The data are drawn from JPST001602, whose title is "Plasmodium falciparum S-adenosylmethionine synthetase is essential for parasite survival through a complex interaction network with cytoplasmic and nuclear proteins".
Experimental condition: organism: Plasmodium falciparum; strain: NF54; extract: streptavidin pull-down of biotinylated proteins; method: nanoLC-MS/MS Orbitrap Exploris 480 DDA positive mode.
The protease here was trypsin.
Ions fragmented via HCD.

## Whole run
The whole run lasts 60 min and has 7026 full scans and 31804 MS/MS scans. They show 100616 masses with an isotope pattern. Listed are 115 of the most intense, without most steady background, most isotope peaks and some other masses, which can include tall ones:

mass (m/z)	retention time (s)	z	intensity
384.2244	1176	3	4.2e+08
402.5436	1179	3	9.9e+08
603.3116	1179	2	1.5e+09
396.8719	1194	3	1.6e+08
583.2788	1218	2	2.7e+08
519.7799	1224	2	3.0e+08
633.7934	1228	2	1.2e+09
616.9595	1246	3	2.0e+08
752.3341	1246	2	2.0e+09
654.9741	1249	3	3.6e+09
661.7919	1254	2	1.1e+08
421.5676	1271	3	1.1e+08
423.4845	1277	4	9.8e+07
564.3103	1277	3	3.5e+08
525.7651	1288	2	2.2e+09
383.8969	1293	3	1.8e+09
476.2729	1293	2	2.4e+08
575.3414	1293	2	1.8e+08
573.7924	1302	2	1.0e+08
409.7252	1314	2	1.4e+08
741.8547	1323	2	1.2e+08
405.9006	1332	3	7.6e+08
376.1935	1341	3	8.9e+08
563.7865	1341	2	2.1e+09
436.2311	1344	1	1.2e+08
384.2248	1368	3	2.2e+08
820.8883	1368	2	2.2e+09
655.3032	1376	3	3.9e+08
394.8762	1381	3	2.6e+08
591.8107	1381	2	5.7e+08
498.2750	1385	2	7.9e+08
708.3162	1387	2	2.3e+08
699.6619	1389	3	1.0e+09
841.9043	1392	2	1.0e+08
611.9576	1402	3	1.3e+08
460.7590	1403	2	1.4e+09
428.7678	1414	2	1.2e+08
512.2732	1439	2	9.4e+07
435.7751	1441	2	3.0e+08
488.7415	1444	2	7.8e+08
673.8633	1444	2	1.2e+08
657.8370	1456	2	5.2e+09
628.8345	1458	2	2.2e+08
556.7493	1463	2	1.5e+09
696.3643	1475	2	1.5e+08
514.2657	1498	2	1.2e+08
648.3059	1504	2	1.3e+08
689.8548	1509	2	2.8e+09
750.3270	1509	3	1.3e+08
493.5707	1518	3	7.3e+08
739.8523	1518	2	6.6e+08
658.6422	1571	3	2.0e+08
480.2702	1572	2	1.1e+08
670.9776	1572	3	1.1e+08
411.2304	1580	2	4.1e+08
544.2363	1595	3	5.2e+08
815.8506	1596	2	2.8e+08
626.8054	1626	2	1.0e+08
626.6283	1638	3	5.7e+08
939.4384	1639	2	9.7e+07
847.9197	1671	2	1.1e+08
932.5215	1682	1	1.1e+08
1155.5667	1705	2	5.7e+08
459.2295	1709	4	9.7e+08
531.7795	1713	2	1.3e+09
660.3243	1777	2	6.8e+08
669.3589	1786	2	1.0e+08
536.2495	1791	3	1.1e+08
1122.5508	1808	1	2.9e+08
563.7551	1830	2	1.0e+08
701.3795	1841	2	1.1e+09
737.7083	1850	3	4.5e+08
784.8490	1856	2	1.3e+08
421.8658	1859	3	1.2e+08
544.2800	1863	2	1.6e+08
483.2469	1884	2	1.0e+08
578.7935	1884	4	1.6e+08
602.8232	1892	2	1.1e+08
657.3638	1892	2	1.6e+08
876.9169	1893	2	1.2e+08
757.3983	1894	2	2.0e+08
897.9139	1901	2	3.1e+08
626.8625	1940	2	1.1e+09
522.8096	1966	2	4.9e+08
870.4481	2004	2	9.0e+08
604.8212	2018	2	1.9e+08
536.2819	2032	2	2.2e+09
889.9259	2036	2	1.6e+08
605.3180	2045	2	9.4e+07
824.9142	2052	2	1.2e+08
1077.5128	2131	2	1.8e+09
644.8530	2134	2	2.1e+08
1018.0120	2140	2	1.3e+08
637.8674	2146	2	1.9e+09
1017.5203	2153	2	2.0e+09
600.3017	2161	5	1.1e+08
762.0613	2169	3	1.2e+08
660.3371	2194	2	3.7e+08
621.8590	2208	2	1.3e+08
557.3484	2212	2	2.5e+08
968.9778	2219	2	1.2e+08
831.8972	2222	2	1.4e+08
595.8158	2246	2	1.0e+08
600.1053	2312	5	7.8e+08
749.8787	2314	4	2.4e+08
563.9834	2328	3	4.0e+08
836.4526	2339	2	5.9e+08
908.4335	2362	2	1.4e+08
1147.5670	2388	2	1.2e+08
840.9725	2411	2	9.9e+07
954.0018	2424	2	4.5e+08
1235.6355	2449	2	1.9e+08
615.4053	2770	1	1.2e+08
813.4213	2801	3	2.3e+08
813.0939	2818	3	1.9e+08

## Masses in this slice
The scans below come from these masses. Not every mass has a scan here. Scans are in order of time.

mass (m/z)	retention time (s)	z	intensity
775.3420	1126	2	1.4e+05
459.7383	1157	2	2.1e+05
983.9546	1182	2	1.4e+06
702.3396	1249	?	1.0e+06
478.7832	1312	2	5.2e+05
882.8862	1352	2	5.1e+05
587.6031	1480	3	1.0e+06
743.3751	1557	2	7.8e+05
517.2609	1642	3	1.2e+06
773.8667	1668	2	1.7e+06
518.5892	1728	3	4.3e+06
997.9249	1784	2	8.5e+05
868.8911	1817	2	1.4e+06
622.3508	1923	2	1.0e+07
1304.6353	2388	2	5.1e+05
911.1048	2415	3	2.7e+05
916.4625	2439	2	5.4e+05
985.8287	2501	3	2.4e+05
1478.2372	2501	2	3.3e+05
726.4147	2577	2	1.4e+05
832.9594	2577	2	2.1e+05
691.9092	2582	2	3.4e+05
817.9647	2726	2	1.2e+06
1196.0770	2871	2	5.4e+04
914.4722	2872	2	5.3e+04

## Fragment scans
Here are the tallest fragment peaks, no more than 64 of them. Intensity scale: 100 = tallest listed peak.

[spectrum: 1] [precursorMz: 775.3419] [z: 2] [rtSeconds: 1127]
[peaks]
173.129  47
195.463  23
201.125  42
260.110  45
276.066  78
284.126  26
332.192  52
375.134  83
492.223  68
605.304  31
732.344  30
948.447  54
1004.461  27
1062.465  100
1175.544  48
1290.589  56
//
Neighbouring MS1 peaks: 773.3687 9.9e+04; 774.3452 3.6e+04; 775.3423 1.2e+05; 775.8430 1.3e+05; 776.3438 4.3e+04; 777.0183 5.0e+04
Ion assignments: 332.192 is y4 | 492.223 is y5 +C[Carbamidomethyl] | 605.304 is y6 +I | 1062.465 is y10 | 1175.544 is y11 +I | 1290.589 is y12 +D | 260.110 is b2 +VC[Carbamidomethyl] | 375.134 is b3 +D | 201.125 is y2-NH3 | 276.066 is internal-C[Carbamidomethyl]D
Assignment: VC[Carbamidomethyl]DINDNNIC[Carbamidomethyl]GGAK [90%]

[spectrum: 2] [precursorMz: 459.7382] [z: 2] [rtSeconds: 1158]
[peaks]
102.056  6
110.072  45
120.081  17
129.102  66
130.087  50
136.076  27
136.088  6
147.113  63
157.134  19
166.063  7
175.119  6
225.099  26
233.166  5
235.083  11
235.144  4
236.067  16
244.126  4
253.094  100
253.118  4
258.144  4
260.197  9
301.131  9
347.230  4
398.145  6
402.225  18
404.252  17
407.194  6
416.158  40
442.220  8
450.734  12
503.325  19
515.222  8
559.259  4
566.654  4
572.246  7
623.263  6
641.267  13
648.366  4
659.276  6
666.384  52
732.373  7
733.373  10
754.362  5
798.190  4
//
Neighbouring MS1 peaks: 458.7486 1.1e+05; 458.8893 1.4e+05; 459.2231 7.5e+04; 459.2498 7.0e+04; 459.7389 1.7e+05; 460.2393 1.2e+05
Ion assignments: 147.113 is y1 +K | 260.197 is y2 +L | 347.230 is y3 +S | 404.252 is y4 +G | 503.325 is y5 +V | 666.384 is y6 +Y | 402.225 is y7++ +H | 253.094 is b2 +DH | 416.158 is b3 +Y | 515.222 is b4 +V | 572.246 is b5 +G | 659.276 is b6 +S | 129.102 is y1-H2O | 130.087 is y1-NH3 | 648.366 is y6-H2O | 235.083 is b2-H2O | 398.145 is b3-H2O | 641.267 is b6-H2O | 754.362 is b7-H2O | 225.099 is a2 | 450.734 is p-H2O++ | 258.144 is internal-GSL | 301.131 is internal-HY | 407.194 is internal-YVGS | 110.072 is imm H | 136.076 is imm Y
Assignment: DHYVGSLK [99%]

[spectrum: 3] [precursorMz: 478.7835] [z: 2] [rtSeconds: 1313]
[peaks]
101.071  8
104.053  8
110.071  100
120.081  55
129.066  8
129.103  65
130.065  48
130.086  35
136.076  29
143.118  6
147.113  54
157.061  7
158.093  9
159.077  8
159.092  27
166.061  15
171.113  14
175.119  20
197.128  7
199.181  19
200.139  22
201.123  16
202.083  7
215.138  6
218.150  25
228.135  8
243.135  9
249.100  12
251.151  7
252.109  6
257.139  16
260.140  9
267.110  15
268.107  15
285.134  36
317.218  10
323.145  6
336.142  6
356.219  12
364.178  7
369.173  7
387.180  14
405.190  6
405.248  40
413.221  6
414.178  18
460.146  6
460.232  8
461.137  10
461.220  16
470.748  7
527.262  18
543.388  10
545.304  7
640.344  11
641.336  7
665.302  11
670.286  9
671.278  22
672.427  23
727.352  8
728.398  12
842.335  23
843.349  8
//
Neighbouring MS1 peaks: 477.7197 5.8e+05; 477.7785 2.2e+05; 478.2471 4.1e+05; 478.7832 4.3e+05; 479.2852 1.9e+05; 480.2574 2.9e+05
Ion assignments: 147.113 is y1 +K | 218.150 is y2 +A | 317.218 is y3 +V | 543.388 is y5 +II | 672.427 is y6 +E | 405.248 is y7++ +H | 285.134 is b2 +FH | 414.178 is b3 +E | 527.262 is b4 +I | 640.344 is b5 +I | 129.103 is y1-H2O | 130.086 is y1-NH3 | 200.139 is y2-H2O | 201.123 is y2-NH3 | 257.139 is a2 | 143.118 is internal-VA-CO | 171.113 is internal-VA | 215.138 is internal-EI-CO | 243.135 is internal-EI | 249.100 is internal-HE-H2O | 267.110 is internal-HE | 356.219 is internal-EII | 110.071 is imm H | 120.081 is imm F
Assignment: FHEIIVAK [99%]

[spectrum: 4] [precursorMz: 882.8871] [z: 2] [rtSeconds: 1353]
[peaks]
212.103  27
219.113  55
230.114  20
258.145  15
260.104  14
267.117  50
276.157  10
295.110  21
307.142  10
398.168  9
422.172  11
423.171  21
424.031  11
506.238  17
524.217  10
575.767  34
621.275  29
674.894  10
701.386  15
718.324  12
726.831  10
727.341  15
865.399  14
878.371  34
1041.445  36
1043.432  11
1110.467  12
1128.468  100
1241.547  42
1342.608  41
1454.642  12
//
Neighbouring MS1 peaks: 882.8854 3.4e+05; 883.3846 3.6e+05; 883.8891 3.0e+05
Ion assignments: 276.157 is y2 +EK | 506.238 is y4 +TE | 621.275 is y5 +D | 878.371 is y7 +EQ | 1041.445 is y8 +Y | 1128.468 is y9 +S | 1241.547 is y10 +L | 1342.608 is y11 +T | 295.110 is b2 +YM | 423.171 is b3 +Q | 524.217 is b4 +T | 258.145 is y2-H2O | 1110.467 is y9-H2O | 726.831 is y12-H2O++ | 267.117 is a2 | 212.103 is internal-QT-H2O | 230.114 is internal-QT | 260.104 is internal-MQ
Assignment: YMQTLSYEQDTEEK [99%]

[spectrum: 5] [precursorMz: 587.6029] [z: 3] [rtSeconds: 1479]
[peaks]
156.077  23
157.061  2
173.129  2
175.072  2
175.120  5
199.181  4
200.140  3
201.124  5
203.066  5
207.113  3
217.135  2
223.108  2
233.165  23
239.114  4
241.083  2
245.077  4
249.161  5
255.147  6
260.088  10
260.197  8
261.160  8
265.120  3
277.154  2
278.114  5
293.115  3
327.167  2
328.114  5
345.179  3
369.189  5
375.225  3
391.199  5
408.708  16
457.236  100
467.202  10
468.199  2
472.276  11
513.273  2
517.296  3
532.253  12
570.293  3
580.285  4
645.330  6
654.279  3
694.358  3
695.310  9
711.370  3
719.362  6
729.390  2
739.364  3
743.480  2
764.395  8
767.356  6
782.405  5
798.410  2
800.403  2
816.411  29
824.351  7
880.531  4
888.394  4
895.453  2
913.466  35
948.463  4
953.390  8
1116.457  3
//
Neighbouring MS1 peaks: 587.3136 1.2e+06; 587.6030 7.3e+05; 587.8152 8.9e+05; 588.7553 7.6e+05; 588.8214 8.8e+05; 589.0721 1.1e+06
Ion assignments: no assignments
Assignment: unassigned

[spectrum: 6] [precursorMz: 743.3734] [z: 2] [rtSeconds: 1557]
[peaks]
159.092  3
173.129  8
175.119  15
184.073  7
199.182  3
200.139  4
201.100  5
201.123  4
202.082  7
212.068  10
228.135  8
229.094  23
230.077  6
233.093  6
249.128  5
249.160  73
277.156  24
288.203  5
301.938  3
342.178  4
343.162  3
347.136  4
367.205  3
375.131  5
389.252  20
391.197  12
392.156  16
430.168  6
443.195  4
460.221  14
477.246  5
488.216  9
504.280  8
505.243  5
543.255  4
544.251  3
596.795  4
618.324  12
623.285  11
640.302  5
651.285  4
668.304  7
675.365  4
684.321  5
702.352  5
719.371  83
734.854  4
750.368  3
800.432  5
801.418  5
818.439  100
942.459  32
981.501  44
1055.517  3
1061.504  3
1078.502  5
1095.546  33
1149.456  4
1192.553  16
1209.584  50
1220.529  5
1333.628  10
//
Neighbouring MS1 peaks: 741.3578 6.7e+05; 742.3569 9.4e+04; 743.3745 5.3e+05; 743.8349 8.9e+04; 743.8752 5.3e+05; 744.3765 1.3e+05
Ion assignments: 175.119 is y1 +R | 288.203 is y2 +L | 389.252 is y3 +T | 504.280 is y4 +D | 618.324 is y5 +N | 719.371 is y6 +T | 818.439 is y7 +V | 981.501 is y8 +Y | 1095.546 is y9 +N | 1209.584 is y10 +N | 277.156 is b2 +YL | 391.197 is b3 +N | 505.243 is b4 +N | 668.304 is b5 +Y | 702.352 is y6-NH3 | 800.432 is y7-H2O | 801.418 is y7-NH3 | 1192.553 is y10-NH3 | 488.216 is b4-NH3 | 651.285 is b5-NH3 | 249.160 is a2 | 477.246 is a4 | 734.854 is p-NH3++ | 173.129 is internal-VT-CO | 200.139 is internal-LN-CO | 201.100 is internal-NN-CO | 201.123 is internal-VT | 202.082 is internal-ND-CO | 228.135 is internal-LN | 229.094 is internal-NN | 230.077 is internal-ND | 342.178 is internal-LNN | 392.156 is internal-NNY
Assignment: YLNNYVTNDTLR [99%]

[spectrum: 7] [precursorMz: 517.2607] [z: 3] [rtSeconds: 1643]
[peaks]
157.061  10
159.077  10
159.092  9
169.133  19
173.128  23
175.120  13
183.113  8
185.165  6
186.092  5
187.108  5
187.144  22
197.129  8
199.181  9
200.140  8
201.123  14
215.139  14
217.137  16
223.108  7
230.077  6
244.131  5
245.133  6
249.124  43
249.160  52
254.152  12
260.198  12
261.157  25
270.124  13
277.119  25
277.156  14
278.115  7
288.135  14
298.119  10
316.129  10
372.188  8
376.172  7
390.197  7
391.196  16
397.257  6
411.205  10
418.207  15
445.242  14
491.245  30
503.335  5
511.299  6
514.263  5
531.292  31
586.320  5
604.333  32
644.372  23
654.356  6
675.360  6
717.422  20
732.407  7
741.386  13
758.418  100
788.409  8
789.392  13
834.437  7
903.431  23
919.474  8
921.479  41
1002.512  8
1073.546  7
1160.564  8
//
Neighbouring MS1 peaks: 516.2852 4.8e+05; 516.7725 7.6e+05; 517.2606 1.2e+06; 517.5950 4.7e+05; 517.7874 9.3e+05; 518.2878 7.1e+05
Ion assignments: 260.198 is y2 +LK | 397.257 is y3 +H | 511.299 is y4 +N | 788.409 is y6 +NY | 903.431 is y7 +D | 1002.512 is y8 +V | 1073.546 is y9 +A | 1160.564 is y10 +S | 277.119 is b2 +FE | 390.197 is b3 +I | 372.188 is b3-H2O | 249.124 is a2
Assignment: FEISAVDNYNHLK [99%]

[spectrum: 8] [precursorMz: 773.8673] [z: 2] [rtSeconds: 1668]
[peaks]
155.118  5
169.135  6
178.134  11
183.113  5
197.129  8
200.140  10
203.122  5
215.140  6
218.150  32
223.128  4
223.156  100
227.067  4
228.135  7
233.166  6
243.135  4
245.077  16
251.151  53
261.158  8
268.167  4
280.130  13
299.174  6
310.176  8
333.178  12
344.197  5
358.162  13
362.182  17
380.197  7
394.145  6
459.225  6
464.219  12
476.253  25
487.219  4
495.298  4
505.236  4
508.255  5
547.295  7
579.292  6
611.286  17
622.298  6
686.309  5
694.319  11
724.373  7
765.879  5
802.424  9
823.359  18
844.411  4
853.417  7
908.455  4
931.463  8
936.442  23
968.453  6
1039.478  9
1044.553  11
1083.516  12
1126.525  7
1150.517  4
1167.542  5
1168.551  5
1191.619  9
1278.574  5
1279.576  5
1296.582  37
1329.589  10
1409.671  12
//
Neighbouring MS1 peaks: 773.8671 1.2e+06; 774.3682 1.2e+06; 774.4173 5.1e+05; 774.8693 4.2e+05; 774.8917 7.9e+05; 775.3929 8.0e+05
Ion assignments: 218.150 is y2 +AK | 333.178 is y3 +D | 464.219 is y4 +M | 611.286 is y5 +F | 724.373 is y6 +L | 853.417 is y7 +E | 968.453 is y8 +D | 1039.478 is y9 +A | 1167.542 is y10 +Q | 1296.582 is y11 +E | 1409.671 is y12 +I | 251.151 is b2 +HI | 380.197 is b3 +E | 508.255 is b4 +Q | 579.292 is b5 +A | 694.319 is b6 +D | 823.359 is b7 +E | 936.442 is b8 +L | 1083.516 is b9 +F | 1329.589 is b11 +MD | 200.140 is y2-H2O | 1150.517 is y10-NH3 | 1278.574 is y11-H2O | 362.182 is b3-H2O | 223.156 is a2 | 908.455 is a8 | 215.140 is internal-IE-CO | 227.067 is internal-DE-H2O | 243.135 is internal-IE | 245.077 is internal-DE | 358.162 is internal-DEL | 394.145 is internal-FMD | 1168.551 is y10 iso1 | 1279.576 is y11-H2O iso1
Assignment: HIEQADELFMDAK [99%]

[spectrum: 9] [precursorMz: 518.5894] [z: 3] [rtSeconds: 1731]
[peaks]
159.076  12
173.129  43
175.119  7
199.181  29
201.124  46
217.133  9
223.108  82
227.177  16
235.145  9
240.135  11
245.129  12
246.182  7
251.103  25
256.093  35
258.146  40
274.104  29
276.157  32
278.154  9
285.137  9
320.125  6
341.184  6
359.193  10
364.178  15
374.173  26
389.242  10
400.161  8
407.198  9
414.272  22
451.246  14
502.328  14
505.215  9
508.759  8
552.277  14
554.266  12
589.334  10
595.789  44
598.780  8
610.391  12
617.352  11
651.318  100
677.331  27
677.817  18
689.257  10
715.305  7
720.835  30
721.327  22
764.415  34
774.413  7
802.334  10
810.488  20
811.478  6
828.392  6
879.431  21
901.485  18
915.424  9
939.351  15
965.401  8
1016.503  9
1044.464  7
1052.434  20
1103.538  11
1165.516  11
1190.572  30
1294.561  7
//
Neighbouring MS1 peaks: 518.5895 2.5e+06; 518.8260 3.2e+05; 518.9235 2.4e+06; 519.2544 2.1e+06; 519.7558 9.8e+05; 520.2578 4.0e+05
Ion assignments: 276.157 is y2 +EK | 389.242 is y3 +L | 502.328 is y4 +L | 617.352 is y5 +D | 764.415 is y6 +F | 901.485 is y7 +H | 451.246 is y7++ | 1016.503 is y8 +D | 508.759 is y8++ | 1103.538 is y9 +S | 552.277 is y9++ | 1190.572 is y10 +S | 595.789 is y10++ | 677.331 is y11++ +Y | 720.835 is y12++ +S | 201.124 is b2 +IS | 1052.434 is b9 | 1165.516 is b10 +L | 258.146 is y2-H2O | 173.129 is a2 | 400.161 is internal-DHF
Assignment: ISYSSDHFDLLEK [99%]
Looks chimeric with: GTDIPFEMK (2+, m/z 519.25): 159.076 is b2 | 274.104 is b3 | 278.154 is y2 | 407.198 is y3 | 554.266 is y4 | 651.318 is y5 | 879.431 is y7

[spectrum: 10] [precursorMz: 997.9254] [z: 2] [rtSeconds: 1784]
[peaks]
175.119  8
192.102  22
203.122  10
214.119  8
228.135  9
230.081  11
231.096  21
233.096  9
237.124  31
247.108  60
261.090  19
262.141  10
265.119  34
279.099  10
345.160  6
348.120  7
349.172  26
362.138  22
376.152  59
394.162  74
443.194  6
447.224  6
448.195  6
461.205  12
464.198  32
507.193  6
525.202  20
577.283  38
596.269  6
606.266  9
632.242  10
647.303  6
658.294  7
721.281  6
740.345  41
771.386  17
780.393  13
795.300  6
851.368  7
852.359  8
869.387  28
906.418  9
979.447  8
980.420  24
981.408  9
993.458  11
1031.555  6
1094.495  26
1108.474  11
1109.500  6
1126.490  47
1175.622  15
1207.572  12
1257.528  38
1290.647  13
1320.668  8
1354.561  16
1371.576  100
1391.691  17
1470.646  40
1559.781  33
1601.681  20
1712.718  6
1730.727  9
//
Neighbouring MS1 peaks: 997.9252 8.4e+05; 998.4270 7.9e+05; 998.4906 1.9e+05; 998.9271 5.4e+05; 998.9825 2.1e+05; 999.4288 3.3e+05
Ion assignments: 262.141 is y2 +DK | 349.172 is y3 +S | 464.198 is y4 +D | 577.283 is y5 +L | 740.345 is y6 +Y | 869.387 is y7 +E | 1126.490 is y9 +EQ | 1257.528 is y10 +M | 1371.576 is y11 +N | 1470.646 is y12 +V | 1601.681 is y13 +M | 1730.727 is y14 +E | 265.119 is b2 +YT | 394.162 is b3 +E | 525.202 is b4 +M | 851.368 is y7-H2O | 852.359 is y7-NH3 | 979.447 is y8-H2O | 980.420 is y8-NH3 | 1108.474 is y9-H2O | 1354.561 is y11-NH3 | 1712.718 is y14-H2O | 247.108 is b2-H2O | 376.152 is b3-H2O | 507.193 is b4-H2O | 606.266 is b5-H2O | 721.281 is b6-NH3 | 237.124 is a2 | 214.119 is internal-VN | 231.096 is internal-TE | 233.096 is internal-EM-CO | 261.090 is internal-EM | 345.160 is internal-MVN | 362.138 is internal-TEM | 461.205 is internal-TEMV
Assignment: YTEMVNMEQEYLDSDK [99%]

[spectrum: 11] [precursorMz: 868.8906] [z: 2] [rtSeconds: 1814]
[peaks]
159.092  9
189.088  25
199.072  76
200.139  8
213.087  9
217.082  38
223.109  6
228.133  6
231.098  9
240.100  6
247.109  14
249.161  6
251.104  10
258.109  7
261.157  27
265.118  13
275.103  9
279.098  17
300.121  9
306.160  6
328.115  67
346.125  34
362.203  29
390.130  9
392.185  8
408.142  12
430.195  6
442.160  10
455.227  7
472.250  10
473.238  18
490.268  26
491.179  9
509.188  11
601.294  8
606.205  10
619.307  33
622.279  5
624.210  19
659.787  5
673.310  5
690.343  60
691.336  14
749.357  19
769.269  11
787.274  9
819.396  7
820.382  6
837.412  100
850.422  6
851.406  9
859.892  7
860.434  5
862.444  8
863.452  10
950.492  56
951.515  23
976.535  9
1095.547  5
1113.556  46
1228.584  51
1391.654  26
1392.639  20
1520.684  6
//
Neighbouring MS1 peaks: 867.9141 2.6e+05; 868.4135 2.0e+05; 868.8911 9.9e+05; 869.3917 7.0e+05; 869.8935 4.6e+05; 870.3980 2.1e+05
Ion assignments: 261.157 is y2 +NK | 362.203 is y3 +T | 490.268 is y4 +Q | 619.307 is y5 +E | 690.343 is y6 +A | 837.412 is y7 +F | 950.492 is y8 +L | 1113.556 is y9 +Y | 1228.584 is y10 +D | 1391.654 is y11 +Y | 1520.684 is y12 +E | 217.082 is b2 +DT | 346.125 is b3 +E | 509.188 is b4 +Y | 624.210 is b5 +D | 787.274 is b6 +Y | 472.250 is y4-H2O | 473.238 is y4-NH3 | 601.294 is y5-H2O | 673.310 is y6-NH3 | 819.396 is y7-H2O | 820.382 is y7-NH3 | 1095.547 is y9-H2O | 199.072 is b2-H2O | 328.115 is b3-H2O | 491.179 is b4-H2O | 606.205 is b5-H2O | 769.269 is b6-H2O | 189.088 is a2 | 859.892 is p-H2O++ | 213.087 is internal-TE-H2O | 231.098 is internal-TE | 240.100 is internal-EQ-H2O | 251.104 is internal-YD-CO | 258.109 is internal-EQ | 279.098 is internal-YD | 390.130 is internal-EYD-H2O | 408.142 is internal-EYD | 430.195 is internal-AEQT | 442.160 is internal-YDY
Assignment: DTEYDYLFAEQTNK [99%]

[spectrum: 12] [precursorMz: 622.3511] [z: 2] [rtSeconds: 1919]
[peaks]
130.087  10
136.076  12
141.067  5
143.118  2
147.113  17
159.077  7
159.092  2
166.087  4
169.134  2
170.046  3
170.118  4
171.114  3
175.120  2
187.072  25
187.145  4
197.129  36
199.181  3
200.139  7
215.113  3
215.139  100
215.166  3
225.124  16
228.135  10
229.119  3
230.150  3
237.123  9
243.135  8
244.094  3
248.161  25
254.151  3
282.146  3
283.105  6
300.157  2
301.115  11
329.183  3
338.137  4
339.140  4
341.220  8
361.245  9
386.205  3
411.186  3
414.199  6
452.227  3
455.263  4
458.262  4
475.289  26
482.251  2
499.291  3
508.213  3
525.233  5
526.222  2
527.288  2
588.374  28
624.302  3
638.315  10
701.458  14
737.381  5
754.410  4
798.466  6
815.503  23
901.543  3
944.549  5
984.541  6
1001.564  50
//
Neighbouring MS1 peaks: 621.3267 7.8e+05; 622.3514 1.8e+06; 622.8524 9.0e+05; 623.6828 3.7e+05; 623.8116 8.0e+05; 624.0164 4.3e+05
Ion assignments: 147.113 is y1 +K | 248.161 is y2 +T | 361.245 is y3 +I | 475.289 is y4 +N | 588.374 is y5 +L | 701.458 is y6 +L | 815.503 is y7 +N | 944.549 is y8 +E | 1001.564 is y9 +G | 243.135 is b2 +EI | 300.157 is b3 +G | 130.087 is y1-NH3 | 230.150 is y2-H2O | 458.262 is y4-NH3 | 984.541 is y9-NH3 | 225.124 is b2-H2O | 282.146 is b3-H2O | 411.186 is b4-H2O | 525.233 is b5-H2O | 526.222 is b5-NH3 | 638.315 is b6-H2O | 215.139 is a2 | 143.118 is internal-IG-CO | 159.077 is internal-GE-CO | 171.114 is internal-IG | 187.072 is internal-GE | 200.139 is internal-NL-CO | 228.135 is internal-NL | 244.094 is internal-EN | 283.105 is internal-GEN-H2O | 301.115 is internal-GEN | 329.183 is internal-NIT | 341.220 is internal-NLL | 414.199 is internal-IGEN | 455.263 is internal-NLLN
Assignment: EIGENLLNITK [99%]

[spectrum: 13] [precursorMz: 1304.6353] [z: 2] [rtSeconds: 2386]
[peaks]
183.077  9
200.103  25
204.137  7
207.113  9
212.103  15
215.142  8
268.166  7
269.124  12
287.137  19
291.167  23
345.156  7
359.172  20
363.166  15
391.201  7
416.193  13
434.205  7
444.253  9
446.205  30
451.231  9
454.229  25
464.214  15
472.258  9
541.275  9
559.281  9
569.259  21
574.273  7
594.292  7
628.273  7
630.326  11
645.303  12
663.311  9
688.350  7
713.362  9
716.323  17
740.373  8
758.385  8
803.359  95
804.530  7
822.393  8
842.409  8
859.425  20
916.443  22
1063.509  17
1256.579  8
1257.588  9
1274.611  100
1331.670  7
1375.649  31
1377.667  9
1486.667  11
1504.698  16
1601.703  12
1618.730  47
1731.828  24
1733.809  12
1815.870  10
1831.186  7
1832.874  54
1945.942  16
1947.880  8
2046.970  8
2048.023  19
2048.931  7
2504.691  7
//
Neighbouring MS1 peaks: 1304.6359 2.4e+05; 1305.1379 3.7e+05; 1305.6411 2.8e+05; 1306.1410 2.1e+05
Ion assignments: 204.137 is y2 +GK | 291.167 is y3 +S | 454.229 is y4 +Y | 569.259 is y5 +D | 716.323 is y6 +F | 803.359 is y7 +S | 916.443 is y8 +I | 1063.509 is y9 +F | 1274.611 is y11 +PN | 1375.649 is y12 +T | 1504.698 is y13 +E | 1618.730 is y14 +N | 1731.828 is y15 +L | 1832.874 is y16 +T | 1945.942 is y17 +I | 200.103 is b2 +AQ | 287.137 is b3 +S | 434.205 is b4 +F | 663.311 is b6 +QT | 1256.579 is y11-H2O | 1257.588 is y11-NH3 | 1486.667 is y13-H2O | 1601.703 is y14-NH3 | 1815.870 is y16-NH3 | 183.077 is b2-NH3 | 269.124 is b3-H2O | 416.193 is b4-H2O | 645.303 is b6-H2O | 758.385 is b7-H2O | 859.425 is b8-H2O | 212.103 is internal-PN | 215.142 is internal-TI | 345.156 is internal-QSF-H2O | 359.172 is internal-PNF | 363.166 is internal-QSF | 464.214 is internal-SFQT | 472.258 is internal-PNFI
Assignment: AQSFQTITLNETPNFISFDYSGK [99%]

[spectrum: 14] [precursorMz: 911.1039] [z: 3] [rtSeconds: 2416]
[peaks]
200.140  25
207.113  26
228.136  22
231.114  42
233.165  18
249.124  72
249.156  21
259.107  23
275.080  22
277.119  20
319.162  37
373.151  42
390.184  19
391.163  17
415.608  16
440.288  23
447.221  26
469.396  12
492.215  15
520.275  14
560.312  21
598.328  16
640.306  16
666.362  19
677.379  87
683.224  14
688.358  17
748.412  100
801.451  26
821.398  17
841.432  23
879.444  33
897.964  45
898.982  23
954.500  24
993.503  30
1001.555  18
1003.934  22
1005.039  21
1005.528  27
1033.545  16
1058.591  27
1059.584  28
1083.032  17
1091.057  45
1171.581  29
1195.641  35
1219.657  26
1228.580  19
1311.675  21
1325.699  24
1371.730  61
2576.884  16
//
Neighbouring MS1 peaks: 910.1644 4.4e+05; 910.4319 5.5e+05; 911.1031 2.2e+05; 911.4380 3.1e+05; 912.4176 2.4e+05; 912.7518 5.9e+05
Ion assignments: 319.162 is y3 +GDK | 447.221 is y4 +Q | 560.312 is y5 +L | 688.358 is y6 +Q | 801.451 is y7 +I | 1001.555 is y9 +SI | 1058.591 is y10 +G | 1195.641 is y11 +H | 598.328 is y11++ | 841.432 is y15++ | 897.964 is y16++ +I | 954.500 is y17++ +I | 1005.039 is y18++ +T | 1033.545 is y19++ +G | 1091.057 is y20++ +N[Deamidated] | 277.119 is b2 +EF | 391.163 is b3 +N | 259.107 is b2-H2O | 373.151 is b3-H2O | 249.124 is a2
Assignment: EFNC[Carbamidomethyl]N[Deamidated]GTIIEDIEHGSIIQLQGDK [90%]

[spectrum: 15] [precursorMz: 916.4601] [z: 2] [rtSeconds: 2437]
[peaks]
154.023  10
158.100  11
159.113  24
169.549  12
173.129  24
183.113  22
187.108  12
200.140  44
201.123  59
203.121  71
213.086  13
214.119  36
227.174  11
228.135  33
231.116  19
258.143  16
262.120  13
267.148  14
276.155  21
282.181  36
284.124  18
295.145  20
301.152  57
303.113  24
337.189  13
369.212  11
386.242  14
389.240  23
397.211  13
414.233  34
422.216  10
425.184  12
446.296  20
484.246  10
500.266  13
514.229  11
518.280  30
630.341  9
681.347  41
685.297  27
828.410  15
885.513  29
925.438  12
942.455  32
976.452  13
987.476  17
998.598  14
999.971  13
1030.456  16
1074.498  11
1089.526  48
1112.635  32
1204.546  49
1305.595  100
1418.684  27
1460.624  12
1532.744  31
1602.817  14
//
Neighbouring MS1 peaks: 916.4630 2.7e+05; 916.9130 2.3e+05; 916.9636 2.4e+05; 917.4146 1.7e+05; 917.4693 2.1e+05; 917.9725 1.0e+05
Ion assignments: 276.155 is y2 +EK | 389.240 is y3 +I | 518.280 is y4 +E | 681.347 is y5 +Y | 828.410 is y6 +F | 942.455 is y7 +N | 1089.526 is y8 +F | 1204.546 is y9 +D | 1305.595 is y10 +T | 1418.684 is y11 +L | 1532.744 is y12 +N | 201.123 is b2 +IS | 414.233 is b4 +VN | 258.143 is y2-H2O | 500.266 is y4-H2O | 925.438 is y7-NH3 | 183.113 is b2-H2O | 282.181 is b3-H2O | 397.211 is b4-NH3 | 987.476 is b9-NH3 | 173.129 is a2 | 386.242 is a4 | 159.113 is internal-SV-CO | 187.108 is internal-SV | 200.140 is internal-NL-CO | 214.119 is internal-VN | 228.135 is internal-NL | 262.120 is internal-FN | 301.152 is internal-SVN | 425.184 is internal-NFY
Assignment: ISVNLTDFNFYEIEK [99%]

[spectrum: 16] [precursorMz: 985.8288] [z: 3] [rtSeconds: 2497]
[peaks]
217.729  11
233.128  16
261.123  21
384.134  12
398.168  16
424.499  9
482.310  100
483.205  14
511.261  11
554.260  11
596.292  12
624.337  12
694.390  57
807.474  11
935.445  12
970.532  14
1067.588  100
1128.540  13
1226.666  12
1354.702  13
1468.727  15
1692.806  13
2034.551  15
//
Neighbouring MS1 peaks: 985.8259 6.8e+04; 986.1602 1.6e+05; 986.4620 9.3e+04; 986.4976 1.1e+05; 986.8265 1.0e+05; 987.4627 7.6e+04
Ion assignments: 482.310 is y4 | 694.390 is y6 +PD | 807.474 is y7 +L | 970.532 is y8 +Y | 1067.588 is y9 +P | 1354.702 is y12 +EGT | 1468.727 is y13 +N | 233.128 is internal-PY-CO | 261.123 is internal-PY | 398.168 is internal-PDAN | 624.337 is internal-PDANLI
Assignment: YFPDANLINDPNLNEGTPYLPDPLPR [90%]

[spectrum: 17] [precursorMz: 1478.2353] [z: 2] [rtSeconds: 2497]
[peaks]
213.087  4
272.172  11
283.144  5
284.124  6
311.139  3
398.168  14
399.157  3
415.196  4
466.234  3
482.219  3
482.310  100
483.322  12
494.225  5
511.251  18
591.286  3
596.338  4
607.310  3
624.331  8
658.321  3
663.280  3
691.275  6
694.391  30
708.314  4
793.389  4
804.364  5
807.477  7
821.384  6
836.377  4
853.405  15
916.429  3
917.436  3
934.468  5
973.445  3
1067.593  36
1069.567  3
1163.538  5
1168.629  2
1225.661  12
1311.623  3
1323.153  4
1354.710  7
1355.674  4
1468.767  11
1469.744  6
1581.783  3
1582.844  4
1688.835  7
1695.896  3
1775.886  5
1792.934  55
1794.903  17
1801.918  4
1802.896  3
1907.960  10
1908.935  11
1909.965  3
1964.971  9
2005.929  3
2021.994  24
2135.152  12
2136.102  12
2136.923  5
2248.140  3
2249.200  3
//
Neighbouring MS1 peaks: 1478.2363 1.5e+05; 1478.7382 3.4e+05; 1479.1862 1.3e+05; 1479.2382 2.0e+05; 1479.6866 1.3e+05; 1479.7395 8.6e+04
Same neutral mass as scan 16, in a different charge state and at about the same time. The peaks in common include scan 16's y4, y6, y7, y9 and y12.
Ion assignments: 272.172 is y2 +PR | 482.310 is y4 +PL | 694.391 is y6 +PD | 807.477 is y7 +L | 1067.593 is y9 +PY | 1168.629 is y10 +T | 1225.661 is y11 +G | 1354.710 is y12 +E | 1468.767 is y13 +N | 1695.896 is y15 +NL | 1792.934 is y16 +P | 1907.960 is y17 +D | 2021.994 is y18 +N | 2248.140 is y20 +LI | 1323.153 is y24++ | 311.139 is b2 +YF | 821.384 is b7 | 934.468 is b8 +I | 1163.538 is b10 +ND | 1775.886 is y16-NH3 | 691.275 is b6-NH3 | 804.364 is b7-NH3 | 917.436 is b8-NH3 | 283.144 is a2 | 793.389 is a7 | 1469.744 is p-NH3++ | 213.087 is internal-PD | 284.124 is internal-PDA | 398.168 is internal-PDAN | 511.251 is internal-PDANL
Assignment: YFPDANLINDPNLNEGTPYLPDPLPR [99%]

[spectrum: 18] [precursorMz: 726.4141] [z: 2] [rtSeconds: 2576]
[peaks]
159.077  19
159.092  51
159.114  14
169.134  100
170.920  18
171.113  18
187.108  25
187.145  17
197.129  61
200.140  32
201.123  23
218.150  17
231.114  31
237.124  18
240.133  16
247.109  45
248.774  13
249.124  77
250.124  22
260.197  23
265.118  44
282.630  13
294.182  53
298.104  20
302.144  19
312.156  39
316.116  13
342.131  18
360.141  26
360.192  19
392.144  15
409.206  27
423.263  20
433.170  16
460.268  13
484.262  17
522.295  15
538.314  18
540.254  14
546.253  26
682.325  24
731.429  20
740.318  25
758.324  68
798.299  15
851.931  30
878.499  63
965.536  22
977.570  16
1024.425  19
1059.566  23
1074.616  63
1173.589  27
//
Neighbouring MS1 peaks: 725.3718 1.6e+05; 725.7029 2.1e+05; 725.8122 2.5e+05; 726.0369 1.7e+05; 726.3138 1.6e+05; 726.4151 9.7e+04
Ion assignments: 218.150 is y2 +AK | 731.429 is y7 | 878.499 is y8 +F | 977.570 is y9 +V | 1074.616 is y10 +P | 265.118 is b2 +YT | 200.140 is y2-H2O | 201.123 is y2-NH3 | 247.109 is b2-H2O | 360.192 is b3-H2O | 237.124 is a2
Assignment: YTLPVFGTILEAK [99%]

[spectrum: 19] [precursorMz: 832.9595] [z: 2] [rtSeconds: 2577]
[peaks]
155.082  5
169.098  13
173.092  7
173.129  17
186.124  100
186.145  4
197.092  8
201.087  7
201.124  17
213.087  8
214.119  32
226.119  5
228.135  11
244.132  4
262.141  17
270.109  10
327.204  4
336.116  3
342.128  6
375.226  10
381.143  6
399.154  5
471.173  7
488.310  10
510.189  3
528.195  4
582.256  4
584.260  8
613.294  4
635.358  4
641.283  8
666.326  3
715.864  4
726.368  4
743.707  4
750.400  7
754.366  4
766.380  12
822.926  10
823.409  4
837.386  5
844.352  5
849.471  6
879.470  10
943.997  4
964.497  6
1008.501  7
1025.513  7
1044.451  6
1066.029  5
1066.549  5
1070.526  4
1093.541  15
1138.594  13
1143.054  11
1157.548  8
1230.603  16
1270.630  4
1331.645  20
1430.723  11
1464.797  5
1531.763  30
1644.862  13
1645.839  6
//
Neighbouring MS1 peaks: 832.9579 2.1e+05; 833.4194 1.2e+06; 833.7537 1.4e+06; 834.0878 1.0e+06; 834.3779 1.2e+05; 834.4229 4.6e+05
Ion assignments: 635.358 is y5 | 1025.513 is y8 +NFE | 1138.594 is y9 +I | 1464.797 is y12 +INV | 201.124 is b2 +TV | 244.132 is y2-NH3 | 1008.501 is y8-NH3 | 173.129 is a2
Assignment: TVINVINFENFLNK [90%]
Looks chimeric with: NVGPDEELITVTHEDVFDLLDK (3+, m/z 833.42): 214.119 is b2 | 262.141 is y2 | 375.226 is y3 | 488.310 is y4 | 1230.603 is y10 | 1430.723 is y12 | 1644.862 is y14

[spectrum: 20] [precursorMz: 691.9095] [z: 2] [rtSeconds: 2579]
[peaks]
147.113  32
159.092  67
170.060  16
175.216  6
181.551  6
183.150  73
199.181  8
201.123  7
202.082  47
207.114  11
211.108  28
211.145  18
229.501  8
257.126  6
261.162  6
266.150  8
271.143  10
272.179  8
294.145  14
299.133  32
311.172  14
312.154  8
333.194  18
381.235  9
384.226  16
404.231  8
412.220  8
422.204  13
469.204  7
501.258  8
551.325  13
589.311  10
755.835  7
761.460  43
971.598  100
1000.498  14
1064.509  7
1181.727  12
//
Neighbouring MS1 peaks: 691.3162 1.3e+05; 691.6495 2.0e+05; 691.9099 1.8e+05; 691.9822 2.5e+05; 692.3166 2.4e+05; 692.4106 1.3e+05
Ion assignments: 147.113 is y1 +K | 551.325 is y5 | 761.460 is y7 +PI | 381.235 is y7++ | 971.598 is y9 +PL | 1181.727 is y11 +PI | 202.082 is b2 +SN | 299.133 is b3 +P | 412.220 is b4 +I | 271.143 is a3 | 384.226 is a4 | 183.150 is internal-PI-CO | 201.123 is internal-SI | 211.145 is internal-PI | 261.162 is internal-IF
Assignment: SNPIPLPIGSIFK [99%]

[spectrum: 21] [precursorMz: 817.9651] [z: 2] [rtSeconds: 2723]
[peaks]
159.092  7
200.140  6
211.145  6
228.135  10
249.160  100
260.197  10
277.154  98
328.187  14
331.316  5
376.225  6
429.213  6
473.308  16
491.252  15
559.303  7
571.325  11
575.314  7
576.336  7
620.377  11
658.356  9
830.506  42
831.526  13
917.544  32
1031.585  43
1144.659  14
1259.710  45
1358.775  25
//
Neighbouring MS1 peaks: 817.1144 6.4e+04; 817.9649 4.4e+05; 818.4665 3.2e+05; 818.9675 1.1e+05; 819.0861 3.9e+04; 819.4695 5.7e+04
Ion assignments: 260.197 is y2 +LK | 473.308 is y4 +NV | 620.377 is y5 +F | 830.506 is y7 +PL | 917.544 is y8 +S | 1031.585 is y9 +N | 1144.659 is y10 +L | 1259.710 is y11 +D | 1358.775 is y12 +V | 277.154 is b2 +YL | 376.225 is b3 +V | 491.252 is b4 +D | 249.160 is a2 | 200.140 is internal-LN-CO | 211.145 is internal-PL | 228.135 is internal-LN | 328.187 is internal-LVD | 571.325 is internal-PLFNV
Assignment: YLVDLNSPLFNVLK [99%]

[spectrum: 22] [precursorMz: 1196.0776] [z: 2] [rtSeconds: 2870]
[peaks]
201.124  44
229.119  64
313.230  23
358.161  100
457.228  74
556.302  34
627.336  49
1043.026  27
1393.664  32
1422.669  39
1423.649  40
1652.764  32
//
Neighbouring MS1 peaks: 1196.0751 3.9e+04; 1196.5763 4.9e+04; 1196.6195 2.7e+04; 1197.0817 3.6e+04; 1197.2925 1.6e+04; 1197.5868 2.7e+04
Ion assignments: 1422.669 is y11 | 229.119 is b2 +DI | 358.161 is b3 +E | 457.228 is b4 +V | 556.302 is b5 +V | 627.336 is b6 +A | 201.124 is a2
Assignment: DIEVVAINDPFMDLNHLC[Carbamidomethyl]YL [90%]

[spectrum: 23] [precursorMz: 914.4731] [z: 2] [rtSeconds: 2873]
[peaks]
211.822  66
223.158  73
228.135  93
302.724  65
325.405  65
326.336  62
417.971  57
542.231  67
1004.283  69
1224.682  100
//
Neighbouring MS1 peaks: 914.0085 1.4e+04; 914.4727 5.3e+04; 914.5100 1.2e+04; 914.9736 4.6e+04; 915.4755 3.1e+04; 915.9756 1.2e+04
Ion assignments: 1224.682 is y10 | 228.135 is b2 +LN
Assignment: LNDNFFNFLTDLNIK [55%]; or something unlisted [45%]

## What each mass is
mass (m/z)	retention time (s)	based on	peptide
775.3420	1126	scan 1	VC[Carbamidomethyl]DINDNNIC[Carbamidomethyl]GGAK
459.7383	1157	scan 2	DHYVGSLK
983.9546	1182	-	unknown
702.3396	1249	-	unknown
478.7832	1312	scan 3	FHEIIVAK
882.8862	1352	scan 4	YMQTLSYEQDTEEK
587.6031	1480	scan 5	unknown
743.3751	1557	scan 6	YLNNYVTNDTLR
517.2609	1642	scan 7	FEISAVDNYNHLK
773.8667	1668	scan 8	HIEQADELFMDAK
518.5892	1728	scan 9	ISYSSDHFDLLEK
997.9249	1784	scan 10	YTEMVNMEQEYLDSDK
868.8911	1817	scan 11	DTEYDYLFAEQTNK
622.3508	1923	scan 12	EIGENLLNITK
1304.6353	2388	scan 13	AQSFQTITLNETPNFISFDYSGK
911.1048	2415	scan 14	EFNC[Carbamidomethyl]N[Deamidated]GTIIEDIEHGSIIQLQGDK
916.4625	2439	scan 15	ISVNLTDFNFYEIEK
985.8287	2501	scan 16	YFPDANLINDPNLNEGTPYLPDPLPR
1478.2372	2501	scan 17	YFPDANLINDPNLNEGTPYLPDPLPR
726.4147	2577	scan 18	YTLPVFGTILEAK
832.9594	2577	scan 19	TVINVINFENFLNK
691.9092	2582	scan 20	SNPIPLPIGSIFK
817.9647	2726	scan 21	YLVDLNSPLFNVLK
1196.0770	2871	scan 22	DIEVVAINDPFMDLNHLC[Carbamidomethyl]YL
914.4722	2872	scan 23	LNDNFFNFLTDLNIK (uncertain)